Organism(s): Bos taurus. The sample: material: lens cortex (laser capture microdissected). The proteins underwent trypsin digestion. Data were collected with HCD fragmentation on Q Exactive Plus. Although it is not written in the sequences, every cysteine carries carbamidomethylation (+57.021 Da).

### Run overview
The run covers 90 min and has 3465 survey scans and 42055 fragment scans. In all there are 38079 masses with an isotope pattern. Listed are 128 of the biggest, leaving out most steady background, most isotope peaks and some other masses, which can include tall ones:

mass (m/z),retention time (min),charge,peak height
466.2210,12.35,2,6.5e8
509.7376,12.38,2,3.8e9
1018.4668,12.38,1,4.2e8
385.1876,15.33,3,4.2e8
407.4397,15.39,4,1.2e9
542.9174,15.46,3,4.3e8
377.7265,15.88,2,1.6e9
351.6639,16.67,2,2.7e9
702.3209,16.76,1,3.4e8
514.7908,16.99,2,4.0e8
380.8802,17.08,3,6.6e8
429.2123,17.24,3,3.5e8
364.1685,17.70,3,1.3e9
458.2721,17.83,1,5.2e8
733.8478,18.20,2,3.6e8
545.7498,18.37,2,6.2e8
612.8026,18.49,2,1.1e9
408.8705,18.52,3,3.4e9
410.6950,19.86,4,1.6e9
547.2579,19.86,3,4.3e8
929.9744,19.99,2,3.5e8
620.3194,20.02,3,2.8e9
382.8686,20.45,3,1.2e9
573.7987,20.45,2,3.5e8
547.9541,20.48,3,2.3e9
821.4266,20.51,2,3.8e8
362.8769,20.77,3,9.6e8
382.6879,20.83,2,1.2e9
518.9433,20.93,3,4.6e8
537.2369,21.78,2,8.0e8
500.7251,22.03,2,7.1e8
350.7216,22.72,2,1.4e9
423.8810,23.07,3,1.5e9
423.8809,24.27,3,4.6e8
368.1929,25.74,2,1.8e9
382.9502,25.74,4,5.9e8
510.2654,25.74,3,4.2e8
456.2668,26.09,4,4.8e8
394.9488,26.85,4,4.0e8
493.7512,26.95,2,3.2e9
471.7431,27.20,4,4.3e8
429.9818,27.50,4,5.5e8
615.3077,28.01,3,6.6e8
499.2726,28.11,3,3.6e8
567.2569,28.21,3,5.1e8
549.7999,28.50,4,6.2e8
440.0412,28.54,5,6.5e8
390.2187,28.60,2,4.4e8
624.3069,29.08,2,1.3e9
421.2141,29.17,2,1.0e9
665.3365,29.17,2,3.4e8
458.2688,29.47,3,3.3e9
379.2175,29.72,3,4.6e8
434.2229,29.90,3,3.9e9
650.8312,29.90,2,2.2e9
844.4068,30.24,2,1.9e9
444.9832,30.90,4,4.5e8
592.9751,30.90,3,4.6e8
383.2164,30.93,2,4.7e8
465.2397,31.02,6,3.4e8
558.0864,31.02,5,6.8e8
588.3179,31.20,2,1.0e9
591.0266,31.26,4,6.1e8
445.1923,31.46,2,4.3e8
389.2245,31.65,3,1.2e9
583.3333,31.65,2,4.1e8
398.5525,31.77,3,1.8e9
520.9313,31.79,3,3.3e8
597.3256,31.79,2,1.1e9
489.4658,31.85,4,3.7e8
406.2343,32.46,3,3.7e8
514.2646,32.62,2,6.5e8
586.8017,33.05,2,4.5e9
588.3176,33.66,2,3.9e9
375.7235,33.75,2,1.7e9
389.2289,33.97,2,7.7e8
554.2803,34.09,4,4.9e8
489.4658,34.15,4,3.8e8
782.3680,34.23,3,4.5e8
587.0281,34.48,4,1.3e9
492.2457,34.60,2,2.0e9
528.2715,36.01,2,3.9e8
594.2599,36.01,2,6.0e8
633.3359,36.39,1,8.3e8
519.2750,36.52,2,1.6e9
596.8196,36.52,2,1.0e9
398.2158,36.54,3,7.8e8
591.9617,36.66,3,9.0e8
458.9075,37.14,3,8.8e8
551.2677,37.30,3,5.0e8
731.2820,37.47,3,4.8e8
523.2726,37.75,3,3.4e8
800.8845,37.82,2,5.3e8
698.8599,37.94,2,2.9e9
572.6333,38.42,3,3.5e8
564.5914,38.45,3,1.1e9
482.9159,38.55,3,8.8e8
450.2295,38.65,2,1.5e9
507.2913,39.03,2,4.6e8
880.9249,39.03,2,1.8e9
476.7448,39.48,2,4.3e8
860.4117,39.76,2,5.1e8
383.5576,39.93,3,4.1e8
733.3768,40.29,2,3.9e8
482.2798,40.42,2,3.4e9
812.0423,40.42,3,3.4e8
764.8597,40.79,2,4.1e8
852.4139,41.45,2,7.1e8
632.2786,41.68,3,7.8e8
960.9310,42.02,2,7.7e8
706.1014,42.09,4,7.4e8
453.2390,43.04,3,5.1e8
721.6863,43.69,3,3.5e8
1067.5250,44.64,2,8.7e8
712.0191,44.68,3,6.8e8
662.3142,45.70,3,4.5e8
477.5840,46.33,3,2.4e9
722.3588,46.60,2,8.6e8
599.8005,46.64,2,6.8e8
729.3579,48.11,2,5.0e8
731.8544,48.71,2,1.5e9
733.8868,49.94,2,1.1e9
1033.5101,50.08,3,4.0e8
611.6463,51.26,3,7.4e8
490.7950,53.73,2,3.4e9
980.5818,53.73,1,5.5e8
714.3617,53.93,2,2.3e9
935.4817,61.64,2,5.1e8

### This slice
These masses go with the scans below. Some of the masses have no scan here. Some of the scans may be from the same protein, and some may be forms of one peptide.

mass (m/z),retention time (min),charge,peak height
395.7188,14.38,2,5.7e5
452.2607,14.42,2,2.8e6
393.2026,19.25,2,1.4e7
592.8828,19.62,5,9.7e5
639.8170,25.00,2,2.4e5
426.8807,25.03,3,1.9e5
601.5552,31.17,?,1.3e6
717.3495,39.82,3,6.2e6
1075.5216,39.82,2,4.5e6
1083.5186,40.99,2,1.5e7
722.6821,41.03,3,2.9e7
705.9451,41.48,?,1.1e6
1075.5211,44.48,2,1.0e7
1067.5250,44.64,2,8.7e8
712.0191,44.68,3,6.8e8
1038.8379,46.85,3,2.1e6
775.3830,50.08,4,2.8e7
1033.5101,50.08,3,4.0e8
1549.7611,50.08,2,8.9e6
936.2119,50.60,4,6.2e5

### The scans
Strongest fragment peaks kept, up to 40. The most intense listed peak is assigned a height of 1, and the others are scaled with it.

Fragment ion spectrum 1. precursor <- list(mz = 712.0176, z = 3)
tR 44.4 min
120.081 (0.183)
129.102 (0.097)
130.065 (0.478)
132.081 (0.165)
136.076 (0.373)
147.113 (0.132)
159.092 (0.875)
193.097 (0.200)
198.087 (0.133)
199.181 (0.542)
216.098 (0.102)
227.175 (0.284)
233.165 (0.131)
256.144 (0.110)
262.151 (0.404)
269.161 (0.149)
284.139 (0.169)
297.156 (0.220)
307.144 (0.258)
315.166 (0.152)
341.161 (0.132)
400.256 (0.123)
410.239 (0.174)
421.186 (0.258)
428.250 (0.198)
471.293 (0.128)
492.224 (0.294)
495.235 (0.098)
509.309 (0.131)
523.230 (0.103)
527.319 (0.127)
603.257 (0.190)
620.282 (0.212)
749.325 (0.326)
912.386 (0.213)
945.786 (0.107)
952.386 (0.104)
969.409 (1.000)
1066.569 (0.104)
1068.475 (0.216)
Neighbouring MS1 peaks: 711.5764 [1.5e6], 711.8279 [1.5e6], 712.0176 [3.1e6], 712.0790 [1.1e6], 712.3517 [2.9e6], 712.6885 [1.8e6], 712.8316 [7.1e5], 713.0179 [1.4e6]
Rank 1: AGSVLVQAGPWVGYEQANCK
Estimated confidence: almost certain
Explained peaks: 147.113 y1, 307.144 y2, 421.186 y3, 492.224 y4, 620.282 y5, 749.325 y6, 912.386 y7, 969.409 y8, 1068.475 y9, 216.098 b3, 315.166 b4, 428.250 b5, 527.319 b6, 1066.569 b11, 129.102 y1-H2O, 603.257 y5-NH3, 952.386 y8-NH3, 198.087 b3-H2O, 297.156 b4-H2O, 410.239 b5-H2O, 509.309 b6-H2O, 400.256 a5, 256.144 int PW-CO, 284.139 int PW, 341.161 int GPW, 136.076 imm Y, 159.092 imm W

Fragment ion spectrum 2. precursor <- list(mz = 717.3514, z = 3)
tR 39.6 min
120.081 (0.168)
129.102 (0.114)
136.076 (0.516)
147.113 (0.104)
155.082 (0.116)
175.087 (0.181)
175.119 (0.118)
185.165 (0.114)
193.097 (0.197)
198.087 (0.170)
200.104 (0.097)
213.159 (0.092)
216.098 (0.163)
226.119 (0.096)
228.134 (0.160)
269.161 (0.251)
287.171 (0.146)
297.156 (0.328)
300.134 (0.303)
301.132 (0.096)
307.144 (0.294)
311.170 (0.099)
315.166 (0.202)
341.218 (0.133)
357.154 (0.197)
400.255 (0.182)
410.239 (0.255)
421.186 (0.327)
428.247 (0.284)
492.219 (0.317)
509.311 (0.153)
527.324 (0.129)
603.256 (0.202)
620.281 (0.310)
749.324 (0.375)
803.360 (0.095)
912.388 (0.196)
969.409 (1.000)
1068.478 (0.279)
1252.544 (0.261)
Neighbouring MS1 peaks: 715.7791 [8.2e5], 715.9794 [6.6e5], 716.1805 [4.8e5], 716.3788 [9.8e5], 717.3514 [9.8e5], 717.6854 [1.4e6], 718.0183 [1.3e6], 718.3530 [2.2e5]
Relative to scan 1, this peptide measures about 16.00 Da heavier. Shared peaks include that scan's y2, y3, y4, y5, y6, y7, y8 and y9.
Rank 1: AGSVLVQAGPW(ox)VGYEQANCK
Estimated confidence: about even
Close rivals: AGSVLVQAGP(ox)WVGYEQANCK [less likely]
Explained peaks (best match): 147.113 y1, 307.144 y2, 421.186 y3, 492.219 y4, 620.281 y5, 749.324 y6, 912.388 y7, 969.409 y8, 1068.478 y9, 216.098 b3, 315.166 b4, 428.247 b5, 527.324 b6, 129.102 y1-H2O, 603.256 y5-NH3, 1252.544 y10-H2O, 803.360 y14-H2O^2, 198.087 b3-H2O, 297.156 b4-H2O, 410.239 b5-H2O, 509.311 b6-H2O, 287.171 a4, 400.255 a5, 155.082 int GP, 185.165 int VL-CO, 200.104 int QA, 213.159 int VL, 226.119 int AGP, 228.134 int VQ, 300.134 int PW(ox), 341.218 int LVQ, 357.154 int GPW(ox), 136.076 imm Y

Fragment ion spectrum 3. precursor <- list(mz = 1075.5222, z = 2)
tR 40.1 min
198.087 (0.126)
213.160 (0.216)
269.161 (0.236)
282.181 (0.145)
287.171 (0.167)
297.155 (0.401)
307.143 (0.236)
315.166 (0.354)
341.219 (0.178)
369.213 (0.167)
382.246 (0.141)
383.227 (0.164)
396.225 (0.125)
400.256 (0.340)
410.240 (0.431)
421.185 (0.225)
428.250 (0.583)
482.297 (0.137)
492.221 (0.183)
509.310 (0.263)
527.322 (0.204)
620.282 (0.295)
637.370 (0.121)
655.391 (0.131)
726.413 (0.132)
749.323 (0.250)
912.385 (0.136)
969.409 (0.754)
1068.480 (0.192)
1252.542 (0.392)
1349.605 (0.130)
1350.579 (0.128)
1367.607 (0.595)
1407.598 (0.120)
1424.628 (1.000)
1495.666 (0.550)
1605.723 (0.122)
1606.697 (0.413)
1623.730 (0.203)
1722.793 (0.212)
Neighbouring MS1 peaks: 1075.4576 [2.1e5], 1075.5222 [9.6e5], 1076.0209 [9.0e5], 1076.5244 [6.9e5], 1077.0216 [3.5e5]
Against scan 1, this peptide measures about 16.00 Da heavier. Recurring here: that scan's y2, y3, y4, y5, y6, y7, y8 and y9.
Rank 1: AGSVLVQAGPW(ox)VGYEQANCK
Estimated confidence: about even
Close rivals: AGSVLVQAGP(ox)WVGYEQANCK [less likely]
Explained peaks (best match): 307.143 y2, 421.185 y3, 492.221 y4, 620.282 y5, 749.323 y6, 912.385 y7, 969.409 y8, 1068.480 y9, 1367.607 y11, 1424.628 y12, 1495.666 y13, 1623.730 y14, 1722.793 y15, 315.166 b4, 428.250 b5, 527.322 b6, 726.413 b8, 1252.542 y10-H2O, 1349.605 y11-H2O, 1350.579 y11-NH3, 1407.598 y12-NH3, 1605.723 y14-H2O, 1606.697 y14-NH3, 198.087 b3-H2O, 297.155 b4-H2O, 410.240 b5-H2O, 509.310 b6-H2O, 637.370 b7-H2O, 287.171 a4, 400.256 a5, 213.160 int VL, 341.219 int LVQ

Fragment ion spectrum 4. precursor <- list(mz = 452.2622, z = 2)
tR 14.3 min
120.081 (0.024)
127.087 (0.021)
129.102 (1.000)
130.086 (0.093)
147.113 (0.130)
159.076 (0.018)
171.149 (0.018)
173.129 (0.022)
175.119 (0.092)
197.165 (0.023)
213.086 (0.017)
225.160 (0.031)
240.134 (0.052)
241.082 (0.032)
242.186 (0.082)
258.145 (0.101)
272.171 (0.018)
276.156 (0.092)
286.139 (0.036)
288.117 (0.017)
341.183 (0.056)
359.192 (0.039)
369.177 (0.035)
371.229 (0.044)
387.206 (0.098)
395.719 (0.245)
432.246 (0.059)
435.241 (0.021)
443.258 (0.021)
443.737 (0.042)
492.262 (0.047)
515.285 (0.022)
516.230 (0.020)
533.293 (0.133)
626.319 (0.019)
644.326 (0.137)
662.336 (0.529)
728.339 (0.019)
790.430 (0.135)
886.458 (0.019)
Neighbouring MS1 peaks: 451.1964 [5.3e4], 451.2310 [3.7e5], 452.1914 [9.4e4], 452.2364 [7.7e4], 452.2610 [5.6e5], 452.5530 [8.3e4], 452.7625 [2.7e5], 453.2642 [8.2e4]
Rank 1: LKETGVEK
Estimated confidence: almost certain
Explained peaks: 147.113 y1, 276.156 y2, 432.246 y4, 533.293 y5, 662.336 y6, 790.430 y7, 395.719 y7^2, 242.186 b2, 371.229 b3, 129.102 y1-H2O, 130.086 y1-NH3, 258.145 y2-H2O, 515.285 y5-H2O, 644.326 y6-H2O, 387.206 y7-NH3^2, 225.160 b2-NH3, 443.258 prec-H2O^2, 159.076 int TG, 286.139 int GVE, 288.117 int ETG, 341.183 int KET-H2O, 359.192 int KET

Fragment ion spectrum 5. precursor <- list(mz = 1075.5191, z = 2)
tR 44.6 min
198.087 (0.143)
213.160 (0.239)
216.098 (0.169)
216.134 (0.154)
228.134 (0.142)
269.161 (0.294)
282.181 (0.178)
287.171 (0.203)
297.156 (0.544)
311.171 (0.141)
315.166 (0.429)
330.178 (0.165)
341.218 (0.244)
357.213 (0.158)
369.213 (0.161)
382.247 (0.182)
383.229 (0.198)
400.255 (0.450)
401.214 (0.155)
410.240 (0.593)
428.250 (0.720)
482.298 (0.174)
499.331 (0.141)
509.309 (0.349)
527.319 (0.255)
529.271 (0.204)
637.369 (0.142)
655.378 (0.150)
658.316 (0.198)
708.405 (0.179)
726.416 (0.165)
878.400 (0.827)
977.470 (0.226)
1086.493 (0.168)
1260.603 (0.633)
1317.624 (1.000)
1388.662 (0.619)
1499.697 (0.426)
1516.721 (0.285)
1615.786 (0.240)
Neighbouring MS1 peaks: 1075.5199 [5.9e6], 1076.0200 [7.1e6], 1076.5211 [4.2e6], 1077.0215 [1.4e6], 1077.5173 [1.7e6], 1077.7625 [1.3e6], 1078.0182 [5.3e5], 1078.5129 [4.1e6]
Rank 1: unassigned

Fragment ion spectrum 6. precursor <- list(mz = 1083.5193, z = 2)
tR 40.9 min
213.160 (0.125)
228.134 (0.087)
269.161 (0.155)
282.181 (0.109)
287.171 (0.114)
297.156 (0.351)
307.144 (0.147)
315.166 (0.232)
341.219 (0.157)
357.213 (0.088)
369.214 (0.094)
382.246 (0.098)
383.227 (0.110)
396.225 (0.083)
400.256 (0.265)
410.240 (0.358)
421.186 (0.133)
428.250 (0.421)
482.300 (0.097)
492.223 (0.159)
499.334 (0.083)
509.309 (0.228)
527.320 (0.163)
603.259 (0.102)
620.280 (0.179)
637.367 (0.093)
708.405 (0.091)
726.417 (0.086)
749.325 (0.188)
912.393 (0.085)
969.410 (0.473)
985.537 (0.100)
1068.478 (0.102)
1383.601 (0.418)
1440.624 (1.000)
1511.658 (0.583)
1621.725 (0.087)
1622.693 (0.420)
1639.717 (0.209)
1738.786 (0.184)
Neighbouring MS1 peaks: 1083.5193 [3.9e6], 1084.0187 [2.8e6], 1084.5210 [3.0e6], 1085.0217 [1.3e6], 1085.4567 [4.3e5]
Relative to scan 1, the neutral mass is about 31.99 Da heavier. The peaks in common include that scan's y2, y3, y4, y5, y6, y7, y8 and y9.
Rank 1: AGSVLVQAGPW(diox)VGYEQANCK
Estimated confidence: highly likely
Explained peaks: 307.144 y2, 421.186 y3, 492.223 y4, 620.280 y5, 749.325 y6, 912.393 y7, 969.410 y8, 1068.478 y9, 1383.601 y11, 1440.624 y12, 1511.658 y13, 1639.717 y14, 1738.786 y15, 315.166 b4, 428.250 b5, 527.320 b6, 726.417 b8, 603.259 y5-NH3, 1622.693 y14-NH3, 297.156 b4-H2O, 410.240 b5-H2O, 509.309 b6-H2O, 637.367 b7-H2O, 708.405 b8-H2O, 287.171 a4, 400.256 a5, 213.160 int VL, 228.134 int VQ, 341.219 int LVQ, 357.213 int GSVL

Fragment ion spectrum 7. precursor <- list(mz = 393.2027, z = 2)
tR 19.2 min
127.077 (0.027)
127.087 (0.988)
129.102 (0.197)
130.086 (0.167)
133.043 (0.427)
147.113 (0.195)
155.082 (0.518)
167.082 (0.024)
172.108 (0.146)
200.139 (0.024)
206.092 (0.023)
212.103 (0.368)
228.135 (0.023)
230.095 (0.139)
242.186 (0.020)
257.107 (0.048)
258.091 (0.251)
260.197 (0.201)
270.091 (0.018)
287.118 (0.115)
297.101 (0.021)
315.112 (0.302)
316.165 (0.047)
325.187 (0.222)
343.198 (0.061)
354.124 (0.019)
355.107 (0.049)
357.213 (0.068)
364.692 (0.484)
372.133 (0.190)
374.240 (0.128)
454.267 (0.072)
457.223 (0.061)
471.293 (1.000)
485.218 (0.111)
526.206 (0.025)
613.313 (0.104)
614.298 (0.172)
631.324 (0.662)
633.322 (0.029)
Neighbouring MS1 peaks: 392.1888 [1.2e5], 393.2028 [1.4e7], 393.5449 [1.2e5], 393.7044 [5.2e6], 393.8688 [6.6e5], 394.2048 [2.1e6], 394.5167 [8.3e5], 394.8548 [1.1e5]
Rank 1: GPCPNLK
Estimated confidence: almost certain
Explained peaks: 147.113 y1, 260.197 y2, 374.240 y3, 471.293 y4, 631.324 y5, 316.165 y5^2, 364.692 y6^2, 155.082 b2, 315.112 b3, 526.206 b5, 129.102 y1-H2O, 130.086 y1-NH3, 242.186 y2-H2O, 357.213 y3-NH3, 454.267 y4-NH3, 614.298 y5-NH3, 297.101 b3-H2O, 127.087 a2, 287.118 a3, 200.139 int NL-CO, 212.103 int PN, 228.135 int NL, 230.095 int PC-CO, 258.091 int PC, 325.187 int PNL, 372.133 int CPN, 485.218 int CPNL, 133.043 imm C(cam)

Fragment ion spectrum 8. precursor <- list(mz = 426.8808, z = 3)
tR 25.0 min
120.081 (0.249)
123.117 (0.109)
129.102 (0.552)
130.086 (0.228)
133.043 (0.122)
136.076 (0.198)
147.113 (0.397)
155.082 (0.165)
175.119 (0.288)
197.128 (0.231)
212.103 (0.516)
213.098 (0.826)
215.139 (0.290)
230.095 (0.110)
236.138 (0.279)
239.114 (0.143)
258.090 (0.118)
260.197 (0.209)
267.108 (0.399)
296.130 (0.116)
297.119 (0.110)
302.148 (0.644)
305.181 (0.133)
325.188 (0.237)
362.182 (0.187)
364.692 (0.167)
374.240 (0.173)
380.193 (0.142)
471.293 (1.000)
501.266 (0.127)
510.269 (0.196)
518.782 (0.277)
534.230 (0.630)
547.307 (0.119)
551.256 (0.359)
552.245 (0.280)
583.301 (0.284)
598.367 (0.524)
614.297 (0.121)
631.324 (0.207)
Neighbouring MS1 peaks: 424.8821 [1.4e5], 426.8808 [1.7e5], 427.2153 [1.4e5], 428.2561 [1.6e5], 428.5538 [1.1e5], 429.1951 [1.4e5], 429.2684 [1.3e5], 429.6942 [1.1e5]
Relative to scan 7, this peptide measures about 493.23 Da heavier. Recurring here: scan 7's y1, y2, y3, y4, y5 and y6^2.
Rank 1: HELNGPCPNLK
Estimated confidence: almost certain
Explained peaks: 147.113 y1, 260.197 y2, 374.240 y3, 471.293 y4, 631.324 y5, 364.692 y6^2, 267.108 b2, 380.193 b3, 551.256 b5, 129.102 y1-H2O, 130.086 y1-NH3, 614.297 y5-NH3, 362.182 b3-H2O, 534.230 b5-NH3, 239.114 a2, 325.188 int PNL, 133.043 imm C(cam)

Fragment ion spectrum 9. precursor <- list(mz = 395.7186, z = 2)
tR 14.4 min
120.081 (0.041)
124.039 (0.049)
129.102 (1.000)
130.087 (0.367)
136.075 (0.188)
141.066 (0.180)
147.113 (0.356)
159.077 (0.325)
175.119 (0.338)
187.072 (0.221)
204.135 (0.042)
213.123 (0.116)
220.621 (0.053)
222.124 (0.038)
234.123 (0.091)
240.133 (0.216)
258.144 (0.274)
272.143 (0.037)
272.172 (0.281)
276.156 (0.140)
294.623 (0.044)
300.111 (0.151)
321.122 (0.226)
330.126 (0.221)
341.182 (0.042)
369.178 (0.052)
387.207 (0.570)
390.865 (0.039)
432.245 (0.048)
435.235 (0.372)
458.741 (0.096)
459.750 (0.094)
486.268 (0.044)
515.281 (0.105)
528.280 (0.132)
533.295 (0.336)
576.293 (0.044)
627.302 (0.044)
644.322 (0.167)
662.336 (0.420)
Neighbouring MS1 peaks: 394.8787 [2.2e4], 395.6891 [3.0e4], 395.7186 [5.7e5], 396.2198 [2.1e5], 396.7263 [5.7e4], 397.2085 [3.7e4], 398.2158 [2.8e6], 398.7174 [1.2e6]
Against scan 4, this peptide measures about 113.09 Da lighter. Recurring here: scan 4's y1, y2, y4, y5 and y6. Moved by the same mass: that scan's b3 to 258.144 (b2 here).
Rank 1: KETGVEK
Estimated confidence: almost certain
Explained peaks: 147.113 y1, 276.156 y2, 432.245 y4, 533.295 y5, 662.336 y6, 258.144 b2, 515.281 b5, 644.322 b6, 129.102 y1-H2O, 130.087 y1-NH3, 240.133 b2-H2O, 341.182 b3-H2O, 627.302 b6-NH3, 387.207 prec-NH3^2, 141.066 int TG-H2O, 159.077 int TG

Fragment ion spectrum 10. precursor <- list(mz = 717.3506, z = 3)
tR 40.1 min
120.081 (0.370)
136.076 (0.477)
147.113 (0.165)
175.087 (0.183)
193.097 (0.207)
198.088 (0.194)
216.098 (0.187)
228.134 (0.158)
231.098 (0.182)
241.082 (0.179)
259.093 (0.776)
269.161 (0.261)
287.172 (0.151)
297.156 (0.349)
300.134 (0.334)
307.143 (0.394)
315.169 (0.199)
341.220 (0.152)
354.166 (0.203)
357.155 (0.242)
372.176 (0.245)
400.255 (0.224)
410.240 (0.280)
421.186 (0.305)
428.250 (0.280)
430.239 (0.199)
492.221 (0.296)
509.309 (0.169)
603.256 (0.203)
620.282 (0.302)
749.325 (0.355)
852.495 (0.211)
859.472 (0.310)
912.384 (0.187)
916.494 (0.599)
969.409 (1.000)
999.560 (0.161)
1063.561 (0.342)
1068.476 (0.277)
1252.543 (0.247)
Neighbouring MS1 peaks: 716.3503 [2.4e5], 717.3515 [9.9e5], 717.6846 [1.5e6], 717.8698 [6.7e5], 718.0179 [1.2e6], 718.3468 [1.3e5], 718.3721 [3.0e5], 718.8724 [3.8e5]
Compared with scan 1, this peptide measures about 16.00 Da heavier. Recurring here: that scan's y2, y3, y4, y5, y6, y7, y8 and y9.
Rank 1: AGSVLVQAGPW(ox)VGYEQANCK
Estimated confidence: about even
Close rivals: AGSVLVQAGP(ox)WVGYEQANCK [less likely]
Explained peaks (best match): 147.113 y1, 307.143 y2, 421.186 y3, 492.221 y4, 620.282 y5, 749.325 y6, 912.384 y7, 969.409 y8, 1068.476 y9, 216.098 b3, 315.169 b4, 428.250 b5, 603.256 y5-NH3, 1252.543 y10-H2O, 198.088 b3-H2O, 297.156 b4-H2O, 410.240 b5-H2O, 509.309 b6-H2O, 287.172 a4, 400.255 a5, 228.134 int VQ, 300.134 int PW(ox), 341.220 int LVQ, 357.155 int GPW(ox), 136.076 imm Y

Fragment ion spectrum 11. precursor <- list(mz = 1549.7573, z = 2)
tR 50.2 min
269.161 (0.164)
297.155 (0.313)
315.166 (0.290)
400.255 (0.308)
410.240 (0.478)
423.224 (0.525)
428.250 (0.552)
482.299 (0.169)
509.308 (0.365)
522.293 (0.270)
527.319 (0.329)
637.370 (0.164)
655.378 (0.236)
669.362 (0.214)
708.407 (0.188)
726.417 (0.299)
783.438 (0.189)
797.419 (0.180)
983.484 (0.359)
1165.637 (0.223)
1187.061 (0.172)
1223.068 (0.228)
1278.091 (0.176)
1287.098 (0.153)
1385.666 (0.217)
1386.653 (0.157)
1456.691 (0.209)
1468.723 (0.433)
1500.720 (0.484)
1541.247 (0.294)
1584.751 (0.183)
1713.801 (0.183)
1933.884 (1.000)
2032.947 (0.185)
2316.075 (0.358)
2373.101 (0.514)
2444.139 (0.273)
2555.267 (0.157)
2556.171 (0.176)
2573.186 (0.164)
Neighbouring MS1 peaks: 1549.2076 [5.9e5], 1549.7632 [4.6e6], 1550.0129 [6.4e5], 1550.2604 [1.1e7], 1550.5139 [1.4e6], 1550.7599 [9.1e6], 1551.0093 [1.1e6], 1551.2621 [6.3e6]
Against scan 1, this peptide measures about 964.47 Da heavier. Shared peaks include scan 1's b4, b5 and b6. Shifted by that mass: scan 1's y3 to 1385.666 (y11 here), y4 to 1456.691 (y12 here), y5 to 1584.751 (y13 here), y6 to 1713.801 (y14 here), y8 to 1933.884 (y16 here).
Rank 1: AGSVLVQAGPWVGYEQANCKGEQFVFEK
Estimated confidence: almost certain
Explained peaks: 423.224 y3, 522.293 y4, 669.362 y5, 797.419 y6, 983.484 y8, 1385.666 y11, 1456.691 y12, 1584.751 y13, 1713.801 y14, 1933.884 y16, 2032.947 y17, 2316.075 y19, 2373.101 y20, 1187.061 y20^2, 2444.139 y21, 315.166 b4, 428.250 b5, 527.319 b6, 655.378 b7, 726.417 b8, 783.438 b9, 1165.637 b12, 1278.091 y22-NH3^2, 297.155 b4-H2O, 410.240 b5-H2O, 509.308 b6-H2O, 637.370 b7-H2O, 708.407 b8-H2O, 400.255 a5, 1541.247 prec-NH3^2

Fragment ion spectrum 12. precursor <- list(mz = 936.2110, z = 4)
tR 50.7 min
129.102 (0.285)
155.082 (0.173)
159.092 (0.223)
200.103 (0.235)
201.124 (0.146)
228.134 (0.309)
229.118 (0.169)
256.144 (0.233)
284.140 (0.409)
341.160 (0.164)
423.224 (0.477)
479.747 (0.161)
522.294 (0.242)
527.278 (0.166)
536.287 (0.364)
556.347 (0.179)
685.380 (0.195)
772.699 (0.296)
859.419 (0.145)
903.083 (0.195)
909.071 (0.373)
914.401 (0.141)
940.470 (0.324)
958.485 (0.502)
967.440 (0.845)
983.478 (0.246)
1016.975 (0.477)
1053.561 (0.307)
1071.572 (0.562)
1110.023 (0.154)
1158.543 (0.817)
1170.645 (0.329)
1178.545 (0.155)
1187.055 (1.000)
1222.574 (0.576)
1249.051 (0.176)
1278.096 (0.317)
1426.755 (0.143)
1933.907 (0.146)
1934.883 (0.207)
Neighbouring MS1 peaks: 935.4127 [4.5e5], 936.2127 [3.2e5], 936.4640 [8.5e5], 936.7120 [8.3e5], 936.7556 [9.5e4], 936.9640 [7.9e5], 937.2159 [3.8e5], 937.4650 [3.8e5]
Against scan 11, the neutral mass is about 643.31 Da heavier. Shared peaks include that scan's y3, y4, y8 and y20^2. Shifted by that mass: scan 11's b4 to 958.485 (b10 here), b5 to 1071.572 (b11 here), b6 to 1170.645 (b12 here), b9 to 1426.755 (b15 here).
Rank 1: ETGVEKAGSVLVQAGPWVGYEQANCKGEQFVFEK
Estimated confidence: highly likely
Explained peaks: 423.224 y3, 522.294 y4, 983.478 y8, 967.440 y16^2, 1016.975 y17^2, 1110.023 y18^2, 1158.543 y19^2, 772.699 y19^3, 1187.055 y20^2, 1222.574 y21^2, 859.419 b9, 958.485 b10, 479.747 b10^2, 1071.572 b11, 536.287 b11^2, 1170.645 b12, 685.380 b14^2, 1426.755 b15, 129.102 y1-H2O, 1178.545 y20-NH3^2, 1278.096 y22-NH3^2, 940.470 b10-H2O, 1053.561 b11-H2O, 527.278 b11-H2O^2, 155.082 int GP, 200.103 int QA, 201.124 int VE-CO, 228.134 int VQ, 229.118 int VE, 256.144 int PW-CO, 284.140 int PW, 341.160 int GPW, 159.092 imm W

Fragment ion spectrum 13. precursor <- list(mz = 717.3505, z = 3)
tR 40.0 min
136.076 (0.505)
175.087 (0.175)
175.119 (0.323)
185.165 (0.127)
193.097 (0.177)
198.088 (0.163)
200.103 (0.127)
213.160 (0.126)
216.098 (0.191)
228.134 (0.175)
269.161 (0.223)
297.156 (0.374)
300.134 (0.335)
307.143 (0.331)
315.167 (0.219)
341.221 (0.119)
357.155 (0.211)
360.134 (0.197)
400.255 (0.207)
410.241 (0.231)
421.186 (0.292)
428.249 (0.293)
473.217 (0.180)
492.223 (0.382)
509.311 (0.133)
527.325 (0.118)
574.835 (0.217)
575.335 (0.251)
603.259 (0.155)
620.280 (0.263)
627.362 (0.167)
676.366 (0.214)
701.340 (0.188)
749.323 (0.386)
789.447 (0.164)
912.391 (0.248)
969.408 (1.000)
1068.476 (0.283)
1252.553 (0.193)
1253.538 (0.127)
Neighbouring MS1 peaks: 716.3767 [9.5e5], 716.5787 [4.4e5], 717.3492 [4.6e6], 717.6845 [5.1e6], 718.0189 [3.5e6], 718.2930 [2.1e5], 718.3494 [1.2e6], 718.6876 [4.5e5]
Against scan 1, this peptide measures about 16.00 Da heavier. The peaks in common include that scan's y2, y3, y4, y5, y6, y7, y8 and y9.
Rank 1: AGSVLVQAGPW(ox)VGYEQANCK
Estimated confidence: about even
Close rivals: AGSVLVQAGP(ox)WVGYEQANCK [less likely]
Explained peaks (best match): 307.143 y2, 421.186 y3, 492.223 y4, 620.280 y5, 749.323 y6, 912.391 y7, 969.408 y8, 1068.476 y9, 216.098 b3, 315.167 b4, 428.249 b5, 603.259 y5-NH3, 198.088 b3-H2O, 297.156 b4-H2O, 410.241 b5-H2O, 509.311 b6-H2O, 400.255 a5, 185.165 int VL-CO, 200.103 int QA, 213.160 int VL, 228.134 int VQ, 300.134 int PW(ox), 357.155 int GPW(ox), 136.076 imm Y

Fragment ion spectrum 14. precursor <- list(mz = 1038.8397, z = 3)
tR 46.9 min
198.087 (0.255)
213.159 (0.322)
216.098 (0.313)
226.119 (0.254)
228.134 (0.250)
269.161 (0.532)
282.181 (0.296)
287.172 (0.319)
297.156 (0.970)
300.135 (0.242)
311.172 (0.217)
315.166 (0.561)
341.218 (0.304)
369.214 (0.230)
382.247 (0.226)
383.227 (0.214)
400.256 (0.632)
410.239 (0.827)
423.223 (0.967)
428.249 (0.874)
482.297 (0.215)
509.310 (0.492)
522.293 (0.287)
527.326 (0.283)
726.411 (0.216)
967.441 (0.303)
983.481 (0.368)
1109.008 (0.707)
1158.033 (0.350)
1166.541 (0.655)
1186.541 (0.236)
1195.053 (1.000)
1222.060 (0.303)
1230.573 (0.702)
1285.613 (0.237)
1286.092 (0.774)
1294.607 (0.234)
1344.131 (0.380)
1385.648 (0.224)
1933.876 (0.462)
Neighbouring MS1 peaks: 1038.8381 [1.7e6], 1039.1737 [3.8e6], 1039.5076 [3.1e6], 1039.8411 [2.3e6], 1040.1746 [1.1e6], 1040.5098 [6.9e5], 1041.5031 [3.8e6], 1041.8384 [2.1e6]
Rank 1: AGSVLVQAGPW(ox)VGYEQANCKGEQFVFEK
Estimated confidence: less likely
Close rivals: AGSVLVQAGP(ox)WVGYEQANCKGEQFVFEK [less likely]
Explained peaks (best match): 423.223 y3, 522.293 y4, 983.481 y8, 1385.648 y11, 1933.876 y16, 967.441 y16^2, 1166.541 y19^2, 1195.053 y20^2, 1230.573 y21^2, 1294.607 y22^2, 1344.131 y23^2, 216.098 b3, 315.166 b4, 428.249 b5, 527.326 b6, 726.411 b8, 1109.008 y18-H2O^2, 1158.033 y19-NH3^2, 1186.541 y20-NH3^2, 1222.060 y21-NH3^2, 1286.092 y22-NH3^2, 198.087 b3-H2O, 297.156 b4-H2O, 410.239 b5-H2O, 509.310 b6-H2O, 287.172 a4, 400.256 a5, 213.159 int VL, 226.119 int AGP, 228.134 int VQ, 300.135 int PW(ox), 341.218 int LVQ

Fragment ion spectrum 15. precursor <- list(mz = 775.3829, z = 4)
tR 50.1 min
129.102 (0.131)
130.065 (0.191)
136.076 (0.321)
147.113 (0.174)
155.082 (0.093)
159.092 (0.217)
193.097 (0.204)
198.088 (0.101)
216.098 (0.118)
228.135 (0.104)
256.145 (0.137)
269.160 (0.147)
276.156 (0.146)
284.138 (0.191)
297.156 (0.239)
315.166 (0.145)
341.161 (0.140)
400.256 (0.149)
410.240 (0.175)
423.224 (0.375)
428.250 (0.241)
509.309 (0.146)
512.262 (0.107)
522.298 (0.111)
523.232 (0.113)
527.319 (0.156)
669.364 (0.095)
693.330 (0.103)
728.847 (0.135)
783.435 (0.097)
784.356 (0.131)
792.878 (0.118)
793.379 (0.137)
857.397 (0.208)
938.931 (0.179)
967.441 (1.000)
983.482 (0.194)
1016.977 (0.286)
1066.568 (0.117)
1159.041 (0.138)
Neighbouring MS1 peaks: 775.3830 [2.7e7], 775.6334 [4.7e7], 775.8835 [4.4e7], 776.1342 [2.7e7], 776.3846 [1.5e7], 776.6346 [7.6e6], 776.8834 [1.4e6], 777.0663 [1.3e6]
Same neutral mass as scan 11, at another charge and at about the same time. Shared peaks include that scan's b4, b5, b6, b9, y3, y4, y5 and y8.
Rank 1: AGSVLVQAGPWVGYEQANCKGEQFVFEK
Estimated confidence: almost certain
Explained peaks: 147.113 y1, 276.156 y2, 423.224 y3, 522.298 y4, 669.364 y5, 983.482 y8, 693.330 y11^2, 728.847 y12^2, 792.878 y13^2, 857.397 y14^2, 938.931 y15^2, 967.441 y16^2, 1016.977 y17^2, 216.098 b3, 315.166 b4, 428.250 b5, 527.319 b6, 783.435 b9, 1066.568 b11, 129.102 y1-H2O, 198.088 b3-H2O, 297.156 b4-H2O, 410.240 b5-H2O, 509.309 b6-H2O, 400.256 a5, 155.082 int GP, 228.135 int VQ, 256.145 int PW-CO, 284.138 int PW, 341.161 int GPW, 136.076 imm Y, 159.092 imm W, 793.379 y13^2 M+1

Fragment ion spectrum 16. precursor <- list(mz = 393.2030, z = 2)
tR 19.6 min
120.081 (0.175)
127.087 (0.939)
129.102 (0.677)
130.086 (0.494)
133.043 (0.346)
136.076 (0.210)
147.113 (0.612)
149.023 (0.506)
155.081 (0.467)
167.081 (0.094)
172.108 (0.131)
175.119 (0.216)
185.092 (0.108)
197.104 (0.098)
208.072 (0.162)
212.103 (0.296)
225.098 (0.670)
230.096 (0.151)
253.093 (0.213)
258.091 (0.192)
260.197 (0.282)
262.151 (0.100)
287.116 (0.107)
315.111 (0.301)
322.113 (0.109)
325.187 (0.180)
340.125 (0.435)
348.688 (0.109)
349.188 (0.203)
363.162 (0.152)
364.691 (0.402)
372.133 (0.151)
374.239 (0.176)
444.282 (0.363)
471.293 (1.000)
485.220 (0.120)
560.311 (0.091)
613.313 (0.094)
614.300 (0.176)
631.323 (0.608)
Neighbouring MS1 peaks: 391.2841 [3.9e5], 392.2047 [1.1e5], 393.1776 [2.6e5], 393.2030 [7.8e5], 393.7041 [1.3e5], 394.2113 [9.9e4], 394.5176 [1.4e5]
Same precursor as scan 7 and at about the same time. The peaks in common include scan 7's b2, b3, y1, y2, y3, y4, y5 and y6^2.
Rank 1: GPCPNLK
Estimated confidence: almost certain
Explained peaks: 147.113 y1, 260.197 y2, 374.239 y3, 471.293 y4, 631.323 y5, 364.691 y6^2, 155.081 b2, 315.111 b3, 129.102 y1-H2O, 130.086 y1-NH3, 614.300 y5-NH3, 127.087 a2, 287.116 a3, 212.103 int PN, 230.096 int PC-CO, 258.091 int PC, 325.187 int PNL, 372.133 int CPN, 485.220 int CPNL, 133.043 imm C(cam)

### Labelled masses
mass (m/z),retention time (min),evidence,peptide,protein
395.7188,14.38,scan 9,KETGVEK,CRYBB2
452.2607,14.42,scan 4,LKETGVEK,CRYBB2
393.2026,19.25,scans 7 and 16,GPCPNLK,CRYBB2
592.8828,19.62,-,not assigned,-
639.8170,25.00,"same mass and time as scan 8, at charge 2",HELNGPCPNLK,CRYBB2
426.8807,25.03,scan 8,HELNGPCPNLK,CRYBB2
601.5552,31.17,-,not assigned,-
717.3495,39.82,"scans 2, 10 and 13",AGSVLVQAGPW(ox)VGYEQANCK (uncertain),"CRYBB2, if the peptide is right"
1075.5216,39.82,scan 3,AGSVLVQAGPW(ox)VGYEQANCK (uncertain),"CRYBB2, if the peptide is right"
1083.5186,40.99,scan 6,AGSVLVQAGPW(diox)VGYEQANCK,CRYBB2
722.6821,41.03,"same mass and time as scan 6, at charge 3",AGSVLVQAGPW(diox)VGYEQANCK,CRYBB2
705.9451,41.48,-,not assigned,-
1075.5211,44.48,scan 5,not assigned,-
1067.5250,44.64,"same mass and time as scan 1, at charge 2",AGSVLVQAGPWVGYEQANCK,CRYBB2
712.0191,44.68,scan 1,AGSVLVQAGPWVGYEQANCK,CRYBB2
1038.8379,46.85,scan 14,AGSVLVQAGPW(ox)VGYEQANCKGEQFVFEK (only a guess),"CRYBB2, if the peptide is right"
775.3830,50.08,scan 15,AGSVLVQAGPWVGYEQANCKGEQFVFEK,CRYBB2
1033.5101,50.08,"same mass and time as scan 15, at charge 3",AGSVLVQAGPWVGYEQANCKGEQFVFEK,CRYBB2
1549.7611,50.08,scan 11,AGSVLVQAGPWVGYEQANCKGEQFVFEK,CRYBB2
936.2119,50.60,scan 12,ETGVEKAGSVLVQAGPWVGYEQANCKGEQFVFEK,CRYBB2

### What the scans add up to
- Scans 1, 4, 6, 7, 8, 9, 11, 12, 15 and 16: 7 peptides of Beta-crystallin B2 (CRYBB2, P02522). These scans cover residues 32-76 of its 205 residues. Scans 2, 3, 10, 13 and 14 may belong here too.